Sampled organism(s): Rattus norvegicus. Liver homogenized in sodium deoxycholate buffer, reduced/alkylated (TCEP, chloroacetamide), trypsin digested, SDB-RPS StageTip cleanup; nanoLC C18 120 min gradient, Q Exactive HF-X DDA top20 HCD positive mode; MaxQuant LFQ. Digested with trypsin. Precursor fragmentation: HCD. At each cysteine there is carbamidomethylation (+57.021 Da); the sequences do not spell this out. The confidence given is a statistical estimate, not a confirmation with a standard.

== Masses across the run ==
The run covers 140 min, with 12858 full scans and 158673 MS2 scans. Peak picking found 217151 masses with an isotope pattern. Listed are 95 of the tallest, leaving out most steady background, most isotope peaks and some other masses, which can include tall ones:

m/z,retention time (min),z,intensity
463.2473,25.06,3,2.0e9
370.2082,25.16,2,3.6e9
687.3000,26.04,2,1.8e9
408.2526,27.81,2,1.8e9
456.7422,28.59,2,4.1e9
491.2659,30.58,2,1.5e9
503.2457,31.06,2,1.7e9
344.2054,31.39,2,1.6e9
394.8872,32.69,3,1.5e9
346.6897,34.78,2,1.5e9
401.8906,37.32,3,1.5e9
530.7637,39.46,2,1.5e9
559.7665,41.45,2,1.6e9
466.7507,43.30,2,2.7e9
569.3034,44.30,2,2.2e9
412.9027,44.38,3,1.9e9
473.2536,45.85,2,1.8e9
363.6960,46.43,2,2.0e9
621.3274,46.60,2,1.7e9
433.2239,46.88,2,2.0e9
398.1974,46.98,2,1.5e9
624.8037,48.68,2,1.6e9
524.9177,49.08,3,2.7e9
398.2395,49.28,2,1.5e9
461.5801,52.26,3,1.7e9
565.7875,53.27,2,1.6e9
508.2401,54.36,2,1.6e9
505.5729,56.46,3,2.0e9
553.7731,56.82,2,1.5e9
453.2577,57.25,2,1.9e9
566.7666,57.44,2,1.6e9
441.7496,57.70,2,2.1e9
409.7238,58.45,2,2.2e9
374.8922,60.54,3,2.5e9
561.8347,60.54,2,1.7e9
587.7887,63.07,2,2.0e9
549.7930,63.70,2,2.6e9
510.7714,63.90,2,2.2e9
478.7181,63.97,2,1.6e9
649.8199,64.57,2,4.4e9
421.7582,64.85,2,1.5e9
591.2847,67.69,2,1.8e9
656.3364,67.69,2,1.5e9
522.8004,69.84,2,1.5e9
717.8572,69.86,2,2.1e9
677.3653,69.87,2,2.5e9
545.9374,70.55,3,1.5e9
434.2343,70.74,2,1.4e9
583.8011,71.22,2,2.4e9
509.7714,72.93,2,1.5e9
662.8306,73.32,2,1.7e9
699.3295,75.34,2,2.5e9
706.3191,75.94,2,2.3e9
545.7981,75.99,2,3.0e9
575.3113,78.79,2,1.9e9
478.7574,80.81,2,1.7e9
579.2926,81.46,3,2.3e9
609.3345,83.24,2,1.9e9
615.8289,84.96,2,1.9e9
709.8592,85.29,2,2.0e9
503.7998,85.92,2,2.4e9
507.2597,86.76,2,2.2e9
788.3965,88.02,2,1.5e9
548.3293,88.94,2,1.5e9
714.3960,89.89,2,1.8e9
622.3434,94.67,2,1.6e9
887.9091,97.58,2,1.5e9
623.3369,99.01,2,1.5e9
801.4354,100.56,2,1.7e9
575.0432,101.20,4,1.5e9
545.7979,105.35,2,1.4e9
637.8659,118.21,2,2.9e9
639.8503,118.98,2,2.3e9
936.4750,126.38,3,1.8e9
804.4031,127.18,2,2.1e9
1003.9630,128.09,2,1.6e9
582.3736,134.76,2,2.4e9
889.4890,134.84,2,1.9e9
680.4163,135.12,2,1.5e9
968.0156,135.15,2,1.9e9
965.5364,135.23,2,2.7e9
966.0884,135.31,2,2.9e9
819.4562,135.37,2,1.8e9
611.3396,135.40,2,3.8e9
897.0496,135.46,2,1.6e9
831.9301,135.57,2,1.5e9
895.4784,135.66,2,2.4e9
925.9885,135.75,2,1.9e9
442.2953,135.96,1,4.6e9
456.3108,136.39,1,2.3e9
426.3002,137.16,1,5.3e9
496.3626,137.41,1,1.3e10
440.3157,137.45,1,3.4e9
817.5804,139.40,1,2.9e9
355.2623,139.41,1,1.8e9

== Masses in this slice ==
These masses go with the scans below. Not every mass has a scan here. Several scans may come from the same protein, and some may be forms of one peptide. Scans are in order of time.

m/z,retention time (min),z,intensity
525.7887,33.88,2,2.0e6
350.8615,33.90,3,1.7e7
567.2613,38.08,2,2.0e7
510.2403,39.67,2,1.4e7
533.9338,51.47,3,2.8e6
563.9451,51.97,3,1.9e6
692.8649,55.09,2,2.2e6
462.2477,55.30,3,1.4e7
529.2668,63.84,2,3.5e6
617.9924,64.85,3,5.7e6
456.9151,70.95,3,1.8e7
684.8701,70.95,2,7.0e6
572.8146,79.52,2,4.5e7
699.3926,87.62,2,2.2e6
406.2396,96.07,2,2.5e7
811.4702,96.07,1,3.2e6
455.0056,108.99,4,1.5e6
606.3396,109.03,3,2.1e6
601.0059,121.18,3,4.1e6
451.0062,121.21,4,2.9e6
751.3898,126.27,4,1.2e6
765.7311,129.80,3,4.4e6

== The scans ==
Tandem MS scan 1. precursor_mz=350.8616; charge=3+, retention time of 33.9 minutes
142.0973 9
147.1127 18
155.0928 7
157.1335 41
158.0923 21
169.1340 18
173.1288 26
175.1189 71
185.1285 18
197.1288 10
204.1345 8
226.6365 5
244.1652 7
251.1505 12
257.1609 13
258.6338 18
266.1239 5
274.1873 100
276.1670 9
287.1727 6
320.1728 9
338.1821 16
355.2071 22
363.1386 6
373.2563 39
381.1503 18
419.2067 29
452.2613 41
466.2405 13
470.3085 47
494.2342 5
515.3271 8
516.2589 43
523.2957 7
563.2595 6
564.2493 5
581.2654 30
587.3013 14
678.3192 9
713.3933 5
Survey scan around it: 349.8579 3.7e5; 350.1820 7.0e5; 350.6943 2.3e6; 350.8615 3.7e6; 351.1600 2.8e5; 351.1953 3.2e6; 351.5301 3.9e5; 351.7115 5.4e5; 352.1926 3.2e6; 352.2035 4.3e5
Assigned peaks:
| m/z | ion |
|---|---|
| 175.12 | y_1 |
| 274.19 | y_2 |
| 373.26 | y_3 |
| 470.31 | y_4 |
| 713.39 | y_6 |
| 338.18 | b_3 |
| 466.24 | b_4 |
| 581.27 | b_5 |
| 678.32 | b_6 |
| 158.09 | y_1-NH3 |
| 257.16 | y_2-NH3 |
| 320.17 | b_3-H2O |
| 563.26 | b_5-H2O |
| 173.13 | a_2 |
| 169.13 | internal PV-CO |
| 197.13 | internal PV |
| 251.15 | internal LH |
| 266.12 | internal HQ |
| 381.15 | internal HQD |
| 494.23 | internal LHQD |
Matches:
1. SLHQDPVVR - 0.99
From: Heat shock protein 105 kDa (Hsph1, Q66HA8)

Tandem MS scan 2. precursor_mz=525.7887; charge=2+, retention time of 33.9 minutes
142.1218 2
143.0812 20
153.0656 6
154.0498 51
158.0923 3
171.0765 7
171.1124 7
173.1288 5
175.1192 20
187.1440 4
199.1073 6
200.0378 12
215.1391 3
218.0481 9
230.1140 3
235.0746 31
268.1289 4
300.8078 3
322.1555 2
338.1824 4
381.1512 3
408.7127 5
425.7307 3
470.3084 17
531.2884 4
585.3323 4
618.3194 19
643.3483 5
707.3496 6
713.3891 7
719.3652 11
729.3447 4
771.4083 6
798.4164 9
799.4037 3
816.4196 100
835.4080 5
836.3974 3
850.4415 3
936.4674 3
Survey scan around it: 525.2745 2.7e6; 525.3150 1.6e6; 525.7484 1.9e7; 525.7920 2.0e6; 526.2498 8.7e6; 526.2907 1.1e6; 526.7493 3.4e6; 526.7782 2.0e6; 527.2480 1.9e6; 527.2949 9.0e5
Same neutral mass as scan 1, in a different charge state and at about the same time. Shared peaks include that scan's b_3, y_1, y_4 and y_6.
Assigned peaks:
| m/z | ion |
|---|---|
| 175.12 | y_1 |
| 470.31 | y_4 |
| 585.33 | y_5 |
| 713.39 | y_6 |
| 425.73 | y_7++ |
| 338.18 | b_3 |
| 158.09 | y_1-NH3 |
| 173.13 | a_2 |
Matches:
1. SLHQDPVVR - 0.99
From: Heat shock protein 105 kDa (Hsph1, Q66HA8)

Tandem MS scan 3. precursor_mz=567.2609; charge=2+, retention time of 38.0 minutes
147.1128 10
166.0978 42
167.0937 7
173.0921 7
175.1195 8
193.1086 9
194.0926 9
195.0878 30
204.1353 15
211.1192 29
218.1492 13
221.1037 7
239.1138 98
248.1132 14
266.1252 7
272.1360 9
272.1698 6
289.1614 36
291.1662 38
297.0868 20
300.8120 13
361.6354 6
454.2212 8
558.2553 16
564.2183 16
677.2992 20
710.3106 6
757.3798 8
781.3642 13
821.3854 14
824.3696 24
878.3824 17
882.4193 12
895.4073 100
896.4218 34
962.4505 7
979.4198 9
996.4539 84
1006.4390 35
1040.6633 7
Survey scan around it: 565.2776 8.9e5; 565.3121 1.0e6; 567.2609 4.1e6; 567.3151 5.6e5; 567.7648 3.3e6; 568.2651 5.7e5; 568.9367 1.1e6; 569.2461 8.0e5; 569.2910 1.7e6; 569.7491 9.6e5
Assigned peaks:
| m/z | ion |
|---|---|
| 289.16 | y_2 |
| 564.22 | y_4 |
| 677.30 | y_5 |
| 824.37 | y_6 |
| 895.41 | y_7 |
| 996.45 | y_8 |
| 239.11 | b_2 |
| 272.14 | y_2-NH3 |
| 878.38 | y_7-NH3 |
| 979.42 | y_8-NH3 |
| 221.10 | b_2-H2O |
| 211.12 | a_2 |
| 558.26 | precursor-H2O++ |
| 173.09 | internal TA |
Matches:
1. HTAFICDRN - 0.99
From: Phosphopantothenate--cysteine ligase (Ppcs, D4A6X7)

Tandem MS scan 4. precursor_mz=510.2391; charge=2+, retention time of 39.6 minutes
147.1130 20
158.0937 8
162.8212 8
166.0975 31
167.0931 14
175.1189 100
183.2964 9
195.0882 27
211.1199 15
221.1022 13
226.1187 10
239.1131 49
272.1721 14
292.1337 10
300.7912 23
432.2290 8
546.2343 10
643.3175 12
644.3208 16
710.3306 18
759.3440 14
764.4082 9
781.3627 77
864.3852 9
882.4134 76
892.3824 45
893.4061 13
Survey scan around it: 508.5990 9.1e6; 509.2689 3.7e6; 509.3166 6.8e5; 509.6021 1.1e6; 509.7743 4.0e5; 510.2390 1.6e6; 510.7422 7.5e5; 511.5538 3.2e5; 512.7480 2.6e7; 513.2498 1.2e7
Against scan 3, the neutral mass is about 114.04 Da lighter. Shared peaks include scan 3's b_2. Moved by the same mass: scan 3's y_2 to 175.12 (y_1 here), y_6 to 710.33 (y_5 here), y_7 to 781.36 (y_6 here), y_8 to 882.41 (y_7 here).
Assigned peaks:
| m/z | ion |
|---|---|
| 175.12 | y_1 |
| 710.33 | y_5 |
| 781.36 | y_6 |
| 882.41 | y_7 |
| 239.11 | b_2 |
| 158.09 | y_1-NH3 |
| 546.23 | y_4-NH3 |
| 221.10 | b_2-H2O |
| 211.12 | a_2 |
Matches:
1. HTAFICDR - 0.98
From: Phosphopantothenate--cysteine ligase (Ppcs, D4A6X7)

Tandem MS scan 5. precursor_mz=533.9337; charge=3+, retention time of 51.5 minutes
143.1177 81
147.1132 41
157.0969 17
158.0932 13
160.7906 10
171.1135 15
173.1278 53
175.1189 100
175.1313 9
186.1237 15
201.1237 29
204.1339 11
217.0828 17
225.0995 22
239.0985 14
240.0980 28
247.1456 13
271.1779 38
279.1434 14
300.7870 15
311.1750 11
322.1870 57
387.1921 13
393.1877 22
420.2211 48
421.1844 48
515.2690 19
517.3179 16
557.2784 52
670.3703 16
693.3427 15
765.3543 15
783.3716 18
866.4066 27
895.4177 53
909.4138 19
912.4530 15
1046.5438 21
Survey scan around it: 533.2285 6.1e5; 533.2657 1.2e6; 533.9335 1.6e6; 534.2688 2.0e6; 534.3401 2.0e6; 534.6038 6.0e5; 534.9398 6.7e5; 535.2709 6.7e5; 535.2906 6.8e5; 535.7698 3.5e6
Assigned peaks:
| m/z | ion |
|---|---|
| 175.12 | y_1 |
| 420.22 | y_4 |
| 557.28 | y_5 |
| 279.14 | y_5++ |
| 670.37 | y_6 |
| 1046.54 | y_10 |
| 225.10 | b_2 |
| 783.37 | b_8 |
| 158.09 | y_1-NH3 |
| 515.27 | y_10-NH3++ |
| 765.35 | b_8-H2O |
| 387.19 | internal EVTG |
Matches:
1. HSEVTGTAFIHGTSR - 0.99
From: Ankyrin repeat and LEM domain-containing protein 2 (Ankle2, Q7TP65)

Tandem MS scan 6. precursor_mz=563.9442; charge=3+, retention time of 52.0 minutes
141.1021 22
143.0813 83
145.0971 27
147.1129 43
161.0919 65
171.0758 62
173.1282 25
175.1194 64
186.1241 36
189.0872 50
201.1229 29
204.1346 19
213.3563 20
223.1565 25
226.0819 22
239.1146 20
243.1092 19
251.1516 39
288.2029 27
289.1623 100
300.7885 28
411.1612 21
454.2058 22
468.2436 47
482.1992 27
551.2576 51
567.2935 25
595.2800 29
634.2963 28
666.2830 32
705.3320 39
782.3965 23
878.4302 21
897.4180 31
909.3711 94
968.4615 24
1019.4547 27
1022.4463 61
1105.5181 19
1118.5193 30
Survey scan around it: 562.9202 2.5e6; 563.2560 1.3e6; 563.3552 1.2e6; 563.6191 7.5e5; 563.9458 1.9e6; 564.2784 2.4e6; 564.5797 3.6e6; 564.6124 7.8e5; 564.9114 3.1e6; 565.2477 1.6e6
Assigned peaks:
| m/z | ion |
|---|---|
| 147.11 | y_1 |
| 468.24 | y_4 |
| 782.40 | y_7 |
| 897.42 | y_8 |
| 968.46 | y_9 |
| 1105.52 | y_10 |
| 243.11 | b_2 |
| 1022.45 | b_9 |
| 595.28 | y_11-NH3++ |
| 226.08 | b_2-NH3 |
| 567.29 | b_5-H2O |
| 705.33 | b_6-NH3 |
Matches:
1. NQQITHAN[Deamidated]NTVSSFK - 0.95
2. NQQITHANN[Deamidated]TVSSFK - 0.05
From: Heat shock protein 105 kDa (Hsph1, Q66HA8)

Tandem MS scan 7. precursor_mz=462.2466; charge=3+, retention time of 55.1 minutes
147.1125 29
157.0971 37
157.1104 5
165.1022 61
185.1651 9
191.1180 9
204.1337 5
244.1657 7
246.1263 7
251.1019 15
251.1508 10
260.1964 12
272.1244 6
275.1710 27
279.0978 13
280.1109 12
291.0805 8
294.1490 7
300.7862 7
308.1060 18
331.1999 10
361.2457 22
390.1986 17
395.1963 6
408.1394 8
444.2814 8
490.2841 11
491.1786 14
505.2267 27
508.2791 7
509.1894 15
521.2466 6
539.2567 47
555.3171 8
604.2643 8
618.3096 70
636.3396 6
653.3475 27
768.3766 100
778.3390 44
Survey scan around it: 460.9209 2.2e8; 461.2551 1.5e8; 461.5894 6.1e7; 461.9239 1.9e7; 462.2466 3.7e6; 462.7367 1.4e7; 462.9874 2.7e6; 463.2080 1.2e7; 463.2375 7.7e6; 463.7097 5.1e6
Assigned peaks:
| m/z | ion |
|---|---|
| 147.11 | y_1 |
| 294.15 | y_2 |
| 395.20 | y_3 |
| 508.28 | y_4 |
| 636.34 | y_5 |
| 251.15 | b_2 |
| 539.26 | b_6 |
| 331.20 | y_3-CH4SO |
| 444.28 | y_4-CH4SO |
| 521.25 | b_6-H2O |
Matches:
1. IHSSGGPLQITM[Oxidation]K - 0.99
From: Phosphopantothenate--cysteine ligase (Ppcs, D4A6X7)
Further peaks fit a co-eluting peptide: GVDYETLK (2+), giving b_2 157.10, y_2 260.20, b_3 272.12, y_3 361.25, y_4 490.28, y_5 653.35, y_6 768.38

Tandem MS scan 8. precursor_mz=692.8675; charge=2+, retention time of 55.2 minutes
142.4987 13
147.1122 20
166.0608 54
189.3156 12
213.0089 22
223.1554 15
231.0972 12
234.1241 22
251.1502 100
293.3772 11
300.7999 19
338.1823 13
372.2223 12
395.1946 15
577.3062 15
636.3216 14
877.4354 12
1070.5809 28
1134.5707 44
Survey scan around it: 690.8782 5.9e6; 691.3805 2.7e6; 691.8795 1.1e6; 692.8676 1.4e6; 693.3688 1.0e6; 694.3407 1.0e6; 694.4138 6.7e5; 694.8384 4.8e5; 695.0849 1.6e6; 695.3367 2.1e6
The same neutral mass as scan 7, in a different charge state and at about the same time. The peaks in common include that scan's b_2, y_1 and y_3.
Assigned peaks:
| m/z | ion |
|---|---|
| 147.11 | y_1 |
| 395.19 | y_3 |
| 1134.57 | y_11 |
| 251.15 | b_2 |
| 338.18 | b_3 |
| 636.32 | b_7 |
| 877.44 | b_9 |
| 1070.58 | y_11-CH4SO |
| 223.16 | a_2 |
Matches:
1. IHSSGGPLQITM[Oxidation]K - 0.99
From: Phosphopantothenate--cysteine ligase (Ppcs, D4A6X7)

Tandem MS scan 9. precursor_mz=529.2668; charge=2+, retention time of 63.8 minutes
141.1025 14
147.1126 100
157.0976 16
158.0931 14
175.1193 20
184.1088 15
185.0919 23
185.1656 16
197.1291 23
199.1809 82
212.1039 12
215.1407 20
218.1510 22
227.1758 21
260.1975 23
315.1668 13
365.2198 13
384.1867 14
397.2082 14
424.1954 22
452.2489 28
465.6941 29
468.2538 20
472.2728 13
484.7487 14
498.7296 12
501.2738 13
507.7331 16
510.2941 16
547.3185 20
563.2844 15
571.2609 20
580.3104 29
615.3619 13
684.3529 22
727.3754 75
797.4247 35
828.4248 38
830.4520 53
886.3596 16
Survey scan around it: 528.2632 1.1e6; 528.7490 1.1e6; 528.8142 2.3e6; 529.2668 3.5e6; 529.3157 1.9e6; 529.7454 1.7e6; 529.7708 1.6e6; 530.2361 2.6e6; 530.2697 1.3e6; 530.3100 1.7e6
Assigned peaks:
| m/z | ion |
|---|---|
| 147.11 | y_1 |
| 218.15 | y_2 |
| 365.22 | y_3 |
| 452.25 | y_4 |
| 580.31 | y_5 |
| 727.38 | y_6 |
| 828.42 | y_7 |
| 563.28 | y_5-NH3 |
| 484.75 | y_9-H2O++ |
| 212.10 | b_3-H2O |
Matches:
1. AGTTFQSFAK - 0.90
From: Deoxyribonuclease-2-alpha (Dnase2, Q9QZK8)

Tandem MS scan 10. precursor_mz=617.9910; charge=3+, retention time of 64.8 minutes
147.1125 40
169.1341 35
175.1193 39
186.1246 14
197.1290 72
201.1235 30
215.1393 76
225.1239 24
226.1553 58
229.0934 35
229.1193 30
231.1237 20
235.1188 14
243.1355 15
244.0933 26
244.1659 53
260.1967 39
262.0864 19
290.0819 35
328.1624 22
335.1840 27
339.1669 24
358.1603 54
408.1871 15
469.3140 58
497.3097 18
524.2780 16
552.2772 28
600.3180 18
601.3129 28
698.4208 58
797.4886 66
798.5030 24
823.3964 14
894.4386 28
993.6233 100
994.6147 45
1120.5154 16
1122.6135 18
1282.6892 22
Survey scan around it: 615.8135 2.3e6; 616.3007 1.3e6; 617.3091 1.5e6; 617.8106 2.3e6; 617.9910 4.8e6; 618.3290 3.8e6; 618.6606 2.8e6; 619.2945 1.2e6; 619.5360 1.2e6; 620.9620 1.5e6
Assigned peaks:
| m/z | ion |
|---|---|
| 147.11 | y_1 |
| 244.17 | y_2 |
| 469.31 | y_4 |
| 698.42 | y_6 |
| 797.49 | y_7 |
| 497.31 | y_9++ |
| 1282.69 | y_11 |
| 243.14 | b_2 |
| 226.16 | y_2-H2O |
| 225.12 | b_2-H2O |
| 339.17 | b_3-H2O |
| 552.28 | b_5-H2O |
| 215.14 | a_2 |
| 169.13 | internal PV-CO |
| 197.13 | internal PV |
| 201.12 | internal VT |
| 229.09 | internal NN |
| 262.09 | internal CE-CO |
| 290.08 | internal CE |
| 328.16 | internal NNV |
Matches:
1. ELNNVCEPVVTQPKPK - 0.99
From: Heat shock protein 105 kDa (Hsph1, Q66HA8)

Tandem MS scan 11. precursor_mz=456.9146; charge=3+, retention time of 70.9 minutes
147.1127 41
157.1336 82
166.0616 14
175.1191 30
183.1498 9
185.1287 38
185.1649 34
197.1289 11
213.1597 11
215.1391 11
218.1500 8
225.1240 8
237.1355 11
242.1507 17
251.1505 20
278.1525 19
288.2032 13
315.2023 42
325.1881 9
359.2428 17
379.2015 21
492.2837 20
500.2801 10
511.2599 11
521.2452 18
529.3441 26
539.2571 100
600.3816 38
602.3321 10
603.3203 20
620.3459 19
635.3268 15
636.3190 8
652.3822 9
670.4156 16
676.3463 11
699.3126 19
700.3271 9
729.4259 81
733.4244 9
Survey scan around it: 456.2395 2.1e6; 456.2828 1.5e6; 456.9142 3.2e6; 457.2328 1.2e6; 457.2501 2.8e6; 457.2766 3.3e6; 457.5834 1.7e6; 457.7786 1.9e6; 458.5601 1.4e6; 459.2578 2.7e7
Against scan 7, the neutral mass is about 16.00 Da lighter. Recurring here: scan 7's b_2, b_6 and y_1. Shifted by that mass: that scan's y_2 to 278.15, y_3 to 379.20, y_4 to 492.28, y_5 to 620.35.
Assigned peaks:
| m/z | ion |
|---|---|
| 147.11 | y_1 |
| 278.15 | y_2 |
| 379.20 | y_3 |
| 492.28 | y_4 |
| 620.35 | y_5 |
| 733.42 | y_6 |
| 251.15 | b_2 |
| 539.26 | b_6 |
| 636.32 | b_7 |
| 602.33 | y_5-H2O |
| 603.32 | y_5-NH3 |
| 521.25 | b_6-H2O |
| 511.26 | a_6 |
| 325.19 | internal GGPL |
Matches:
1. IHSSGGPLQITMK - 0.99
From: Phosphopantothenate--cysteine ligase (Ppcs, D4A6X7)
Further peaks fit a co-eluting peptide: AIEAAVLAR (2+), giving y_1 175.12, b_2 185.13, y_3 359.24, y_5 529.34, y_6 600.38, y_7 729.43

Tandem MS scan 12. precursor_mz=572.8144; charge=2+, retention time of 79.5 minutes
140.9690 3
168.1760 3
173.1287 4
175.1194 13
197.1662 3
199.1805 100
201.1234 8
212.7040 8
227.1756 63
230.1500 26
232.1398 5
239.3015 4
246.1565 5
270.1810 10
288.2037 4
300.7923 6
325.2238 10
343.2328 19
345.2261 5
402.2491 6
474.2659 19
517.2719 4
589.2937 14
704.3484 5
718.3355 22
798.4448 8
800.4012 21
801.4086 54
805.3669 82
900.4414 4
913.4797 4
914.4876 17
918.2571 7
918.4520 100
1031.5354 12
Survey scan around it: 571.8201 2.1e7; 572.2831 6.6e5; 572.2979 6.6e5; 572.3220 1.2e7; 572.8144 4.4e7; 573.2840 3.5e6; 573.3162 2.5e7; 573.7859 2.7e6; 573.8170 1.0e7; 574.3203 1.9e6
Assigned peaks:
| m/z | ion |
|---|---|
| 175.12 | y_1 |
| 246.16 | y_2 |
| 345.23 | y_3 |
| 474.27 | y_4 |
| 589.29 | y_5 |
| 718.34 | y_6 |
| 805.37 | y_7 |
| 918.45 | y_8 |
| 1031.54 | y_9 |
| 227.18 | b_2 |
| 800.40 | b_7 |
| 900.44 | y_8-H2O |
| 199.18 | a_2 |
| 173.13 | internal LS-CO |
| 201.12 | internal LS |
Matches:
1. LLLSEDEVAR - 0.99
From: Phosphopantothenate--cysteine ligase (Ppcs, D4A6X7)

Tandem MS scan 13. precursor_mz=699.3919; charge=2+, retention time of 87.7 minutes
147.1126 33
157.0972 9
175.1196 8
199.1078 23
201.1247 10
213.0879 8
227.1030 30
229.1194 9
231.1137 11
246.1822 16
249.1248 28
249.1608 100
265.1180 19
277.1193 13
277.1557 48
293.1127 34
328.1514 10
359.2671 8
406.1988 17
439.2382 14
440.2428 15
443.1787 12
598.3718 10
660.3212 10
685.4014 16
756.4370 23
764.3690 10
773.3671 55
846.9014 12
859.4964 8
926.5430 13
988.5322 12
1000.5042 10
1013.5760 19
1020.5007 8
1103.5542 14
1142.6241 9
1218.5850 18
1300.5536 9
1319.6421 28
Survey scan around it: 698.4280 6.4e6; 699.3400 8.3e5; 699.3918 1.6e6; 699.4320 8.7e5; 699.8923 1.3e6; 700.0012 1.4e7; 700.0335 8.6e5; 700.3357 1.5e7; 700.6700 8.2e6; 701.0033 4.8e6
Assigned peaks:
| m/z | ion |
|---|---|
| 175.12 | y_1 |
| 598.37 | y_6 |
| 685.40 | y_7 |
| 756.44 | y_8 |
| 926.54 | y_10 |
| 1013.58 | y_11 |
| 1142.62 | y_12 |
| 157.10 | b_2 |
Matches:
1. GVVESGLASPAAIAR - 0.90
From: Ankyrin repeat and LEM domain-containing protein 2 (Ankle2, Q7TP65)
Further peaks fit a co-eluting peptide: IYEFPETDDEEENKLVK (3+), giving y_1 147.11, y_2 246.18, b_2 277.16, y_3 359.27, b_3 406.20, y_7 859.50, y_8 988.53, y_9 1103.55, y_10 1218.59, y_11 1319.64

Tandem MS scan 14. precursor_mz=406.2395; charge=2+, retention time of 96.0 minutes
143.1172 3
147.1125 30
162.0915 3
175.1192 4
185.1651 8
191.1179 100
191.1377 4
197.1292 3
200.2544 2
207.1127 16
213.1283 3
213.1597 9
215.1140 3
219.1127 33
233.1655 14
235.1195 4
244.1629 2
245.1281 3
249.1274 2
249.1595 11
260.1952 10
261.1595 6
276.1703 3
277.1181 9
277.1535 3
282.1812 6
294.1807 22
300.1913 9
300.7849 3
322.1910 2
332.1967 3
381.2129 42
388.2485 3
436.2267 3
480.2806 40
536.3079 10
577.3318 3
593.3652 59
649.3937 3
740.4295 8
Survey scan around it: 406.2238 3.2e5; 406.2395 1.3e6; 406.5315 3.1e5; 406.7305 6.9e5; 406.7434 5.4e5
Assigned peaks:
| m/z | ion |
|---|---|
| 147.11 | y_1 |
| 294.18 | y_2 |
| 381.21 | y_3 |
| 480.28 | y_4 |
| 593.37 | y_5 |
| 740.43 | y_6 |
| 219.11 | b_2 |
| 332.20 | b_3 |
| 276.17 | y_2-H2O |
| 277.15 | y_2-NH3 |
| 191.12 | a_2 |
| 185.17 | internal IV-CO |
| 213.16 | internal IV |
| 233.17 | internal FI-CO |
| 261.16 | internal FI |
| 282.18 | internal IVS-H2O |
| 300.19 | internal IVS |
Matches:
1. AFIVSFK - 0.99
From: Phosphopantothenate--cysteine ligase (Ppcs, D4A6X7)

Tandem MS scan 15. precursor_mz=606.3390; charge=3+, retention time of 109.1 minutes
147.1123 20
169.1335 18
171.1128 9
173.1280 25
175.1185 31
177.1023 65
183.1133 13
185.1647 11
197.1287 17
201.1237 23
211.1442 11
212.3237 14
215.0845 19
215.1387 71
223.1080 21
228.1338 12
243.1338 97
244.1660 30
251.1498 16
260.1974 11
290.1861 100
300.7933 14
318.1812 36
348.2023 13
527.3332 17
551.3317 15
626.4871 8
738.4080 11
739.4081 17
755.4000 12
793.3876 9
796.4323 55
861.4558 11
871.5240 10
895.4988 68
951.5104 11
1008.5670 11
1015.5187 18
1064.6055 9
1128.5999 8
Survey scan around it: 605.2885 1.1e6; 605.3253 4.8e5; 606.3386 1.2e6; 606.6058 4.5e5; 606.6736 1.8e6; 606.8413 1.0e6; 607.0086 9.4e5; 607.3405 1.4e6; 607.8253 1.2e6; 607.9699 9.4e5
Assigned peaks:
| m/z | ion |
|---|---|
| 147.11 | y_1 |
| 260.20 | y_2 |
| 755.40 | y_6 |
| 1015.52 | y_8 |
| 1128.60 | y_9 |
| 738.41 | y_12++ |
| 243.13 | b_2 |
| 1064.61 | y_9-CH4SO |
| 215.14 | a_2 |
| 348.20 | internal PLH |
Matches:
1. IEVPLHLLM[Oxidation]EQTHLK - 0.99
From: Heat shock protein 105 kDa (Hsph1, Q66HA8)

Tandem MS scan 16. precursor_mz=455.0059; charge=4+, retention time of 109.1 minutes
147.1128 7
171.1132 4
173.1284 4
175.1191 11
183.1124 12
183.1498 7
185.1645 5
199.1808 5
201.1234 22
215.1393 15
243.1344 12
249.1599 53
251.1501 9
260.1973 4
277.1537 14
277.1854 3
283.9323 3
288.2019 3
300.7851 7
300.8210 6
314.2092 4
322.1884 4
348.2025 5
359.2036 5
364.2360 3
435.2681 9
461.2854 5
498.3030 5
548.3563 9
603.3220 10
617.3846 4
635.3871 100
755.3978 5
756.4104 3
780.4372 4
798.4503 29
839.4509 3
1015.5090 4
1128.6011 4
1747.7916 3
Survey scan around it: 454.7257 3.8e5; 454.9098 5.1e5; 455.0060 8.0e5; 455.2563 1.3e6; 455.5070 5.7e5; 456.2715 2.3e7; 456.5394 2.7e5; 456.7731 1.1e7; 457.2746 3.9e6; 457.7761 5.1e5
Same neutral mass as scan 15, at another charge and at about the same time. Recurring here: scan 15's b_2, y_1, y_2, y_6, y_8 and y_9.
Assigned peaks:
| m/z | ion |
|---|---|
| 147.11 | y_1 |
| 260.20 | y_2 |
| 498.30 | y_4 |
| 755.40 | y_6 |
| 1015.51 | y_8 |
| 1128.60 | y_9 |
| 243.13 | b_2 |
| 215.14 | a_2 |
| 314.21 | a_3 |
Matches:
1. IEVPLHLLM[Oxidation]EQTHLK - 0.90
From: Heat shock protein 105 kDa (Hsph1, Q66HA8)

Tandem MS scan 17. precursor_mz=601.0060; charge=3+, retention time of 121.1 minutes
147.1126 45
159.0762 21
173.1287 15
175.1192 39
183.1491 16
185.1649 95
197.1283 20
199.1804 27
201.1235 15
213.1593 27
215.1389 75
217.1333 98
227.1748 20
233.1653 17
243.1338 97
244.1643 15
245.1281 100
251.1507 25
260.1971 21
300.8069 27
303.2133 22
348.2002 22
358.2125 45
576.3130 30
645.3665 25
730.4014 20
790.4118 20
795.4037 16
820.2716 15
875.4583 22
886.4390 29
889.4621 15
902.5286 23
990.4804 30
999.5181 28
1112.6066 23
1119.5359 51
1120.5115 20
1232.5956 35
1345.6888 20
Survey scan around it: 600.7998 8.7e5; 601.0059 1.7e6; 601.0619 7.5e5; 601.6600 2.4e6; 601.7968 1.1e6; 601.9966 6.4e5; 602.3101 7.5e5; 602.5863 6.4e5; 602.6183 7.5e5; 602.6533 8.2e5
Relative to scan 16, the neutral mass is about 16.00 Da lighter. Recurring here: scan 16's b_2, y_1 and y_2. Shifted by that mass: scan 16's y_8 to 999.52, y_9 to 1112.61.
Assigned peaks:
| m/z | ion |
|---|---|
| 147.11 | y_1 |
| 260.20 | y_2 |
| 886.44 | y_7 |
| 999.52 | y_8 |
| 1112.61 | y_9 |
| 730.40 | y_12++ |
| 243.13 | b_2 |
| 215.14 | a_2 |
| 348.20 | internal PLH |
| 358.21 | internal LLM |
Matches:
1. IEVPLHLLMEQTHLK - 0.99
From: Heat shock protein 105 kDa (Hsph1, Q66HA8)

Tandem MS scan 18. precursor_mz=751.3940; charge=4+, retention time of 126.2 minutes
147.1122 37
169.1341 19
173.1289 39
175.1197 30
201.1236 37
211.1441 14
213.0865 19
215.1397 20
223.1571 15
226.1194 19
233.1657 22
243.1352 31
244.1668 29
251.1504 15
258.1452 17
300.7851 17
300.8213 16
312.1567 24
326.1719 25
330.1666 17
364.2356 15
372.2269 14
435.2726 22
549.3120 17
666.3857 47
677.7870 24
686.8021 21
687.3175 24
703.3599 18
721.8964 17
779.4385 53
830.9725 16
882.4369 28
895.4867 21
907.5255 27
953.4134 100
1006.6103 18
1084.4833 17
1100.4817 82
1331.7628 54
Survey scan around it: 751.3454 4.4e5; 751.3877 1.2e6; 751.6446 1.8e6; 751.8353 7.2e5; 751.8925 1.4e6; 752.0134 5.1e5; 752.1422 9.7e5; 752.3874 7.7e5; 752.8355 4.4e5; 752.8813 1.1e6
Assigned peaks:
| m/z | ion |
|---|---|
| 147.11 | y_1 |
| 244.17 | y_2 |
| 779.44 | y_7 |
| 907.53 | y_8 |
| 1006.61 | y_9 |
| 1331.76 | y_12 |
| 666.39 | y_12++ |
| 830.97 | y_15++ |
| 895.49 | y_16++ |
| 251.15 | b_2 |
| 364.24 | b_3 |
| 435.27 | b_4 |
| 549.31 | b_5 |
| 953.41 | b_8 |
| 1100.48 | b_9 |
| 721.90 | y_13-H2O++ |
| 223.16 | a_2 |
| 173.13 | internal SI-CO |
| 201.12 | internal SI |
| 213.09 | internal PD |
| 215.14 | internal LT |
| 243.14 | internal IE |
| 312.16 | internal IES-H2O |
| 326.17 | internal PDI |
| 330.17 | internal IES |
Matches:
1. HILANECDFIESIEPDIVKPHLTSPK - 0.90
From: Ras-related protein Rab (Rab38, Q63483)

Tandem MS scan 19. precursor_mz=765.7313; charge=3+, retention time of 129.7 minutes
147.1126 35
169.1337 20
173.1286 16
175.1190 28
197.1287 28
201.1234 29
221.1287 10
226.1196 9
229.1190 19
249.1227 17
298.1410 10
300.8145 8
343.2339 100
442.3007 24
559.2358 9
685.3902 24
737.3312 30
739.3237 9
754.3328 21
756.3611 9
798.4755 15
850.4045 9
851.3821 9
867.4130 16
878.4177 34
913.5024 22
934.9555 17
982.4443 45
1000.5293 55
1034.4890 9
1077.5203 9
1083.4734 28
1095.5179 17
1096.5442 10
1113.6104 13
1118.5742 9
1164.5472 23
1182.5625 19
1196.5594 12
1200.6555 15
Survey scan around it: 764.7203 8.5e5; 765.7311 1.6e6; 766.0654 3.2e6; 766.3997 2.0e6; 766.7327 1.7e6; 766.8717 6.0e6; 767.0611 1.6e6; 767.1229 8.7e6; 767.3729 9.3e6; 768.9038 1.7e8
Assigned peaks:
| m/z | ion |
|---|---|
| 147.11 | y_1 |
| 343.23 | y_3 |
| 442.30 | y_4 |
| 685.39 | y_6 |
| 798.48 | y_7 |
| 913.50 | y_8 |
| 1000.53 | y_9 |
| 1113.61 | y_10 |
| 1200.66 | y_11 |
| 226.12 | b_2 |
| 754.33 | b_7 |
| 867.41 | b_8 |
| 982.44 | b_9 |
| 1095.52 | b_10 |
| 1182.56 | b_11 |
| 850.40 | b_8-NH3 |
| 1077.52 | b_10-H2O |
| 1164.55 | b_11-H2O |
| 169.13 | internal VP-CO |
| 173.13 | internal LS-CO |
| 197.13 | internal VP |
| 201.12 | internal LS |
| 229.12 | internal LD |
Matches:
1. D[Dehydrated]KLDGNELDLSLSDLNEVPVK - 0.70
2. DKLD[Dehydrated]GNELDLSLSDLNEVPVK - 0.15
From: Leucine-rich repeat-containing protein 59 (Lrrc59, Q5RJR8)

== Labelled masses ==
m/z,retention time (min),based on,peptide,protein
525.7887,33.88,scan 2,SLHQDPVVR,Hsph1
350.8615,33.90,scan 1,SLHQDPVVR,Hsph1
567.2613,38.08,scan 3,HTAFICDRN,Ppcs
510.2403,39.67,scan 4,HTAFICDR,Ppcs
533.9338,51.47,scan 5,HSEVTGTAFIHGTSR,Ankle2
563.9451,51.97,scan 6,NQQITHAN[Deamidated]NTVSSFK (site uncertain),Hsph1
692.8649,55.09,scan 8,IHSSGGPLQITM[Oxidation]K,Ppcs
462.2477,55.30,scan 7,IHSSGGPLQITM[Oxidation]K,Ppcs
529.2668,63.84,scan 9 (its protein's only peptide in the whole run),AGTTFQSFAK,Dnase2 (rests on one peptide)
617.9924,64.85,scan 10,ELNNVCEPVVTQPKPK,Hsph1
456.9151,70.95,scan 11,IHSSGGPLQITMK,Ppcs
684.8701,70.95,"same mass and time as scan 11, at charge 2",IHSSGGPLQITMK,Ppcs
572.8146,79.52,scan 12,LLLSEDEVAR,Ppcs
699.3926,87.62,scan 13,GVVESGLASPAAIAR,Ankle2
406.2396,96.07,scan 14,AFIVSFK,Ppcs
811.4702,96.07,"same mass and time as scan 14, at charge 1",AFIVSFK,Ppcs
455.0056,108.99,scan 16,IEVPLHLLM[Oxidation]EQTHLK,Hsph1
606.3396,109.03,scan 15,IEVPLHLLM[Oxidation]EQTHLK,Hsph1
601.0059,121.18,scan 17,IEVPLHLLMEQTHLK,Hsph1
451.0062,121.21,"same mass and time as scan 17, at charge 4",IEVPLHLLMEQTHLK,Hsph1
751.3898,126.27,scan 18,HILANECDFIESIEPDIVKPHLTSPK,Rab38
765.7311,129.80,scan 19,D[Dehydrated]KLDGNELDLSLSDLNEVPVK (site uncertain),Lrrc59

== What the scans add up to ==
- Scans 1, 2, 6, 10, 15, 16 and 17: 4 peptides of Heat shock protein 105 kDa (Hsph1, Q66HA8). These scans cover residues 54-68, 317-331, 774-782 and 792-807 of its 858 residues.
- Scans 3, 4, 7, 8, 11, 12 and 14: 5 peptides of Phosphopantothenate--cysteine ligase (Ppcs, D4A6X7). These scans cover residues 196-208, 225-231, 278-287 and 303-311 of its 311 residues.
- Scans 5 and 13: 2 peptides of Ankyrin repeat and LEM domain-containing protein 2 (Ankle2, Q7TP65). These scans cover residues 127-141 and 781-795 of its 964 residues.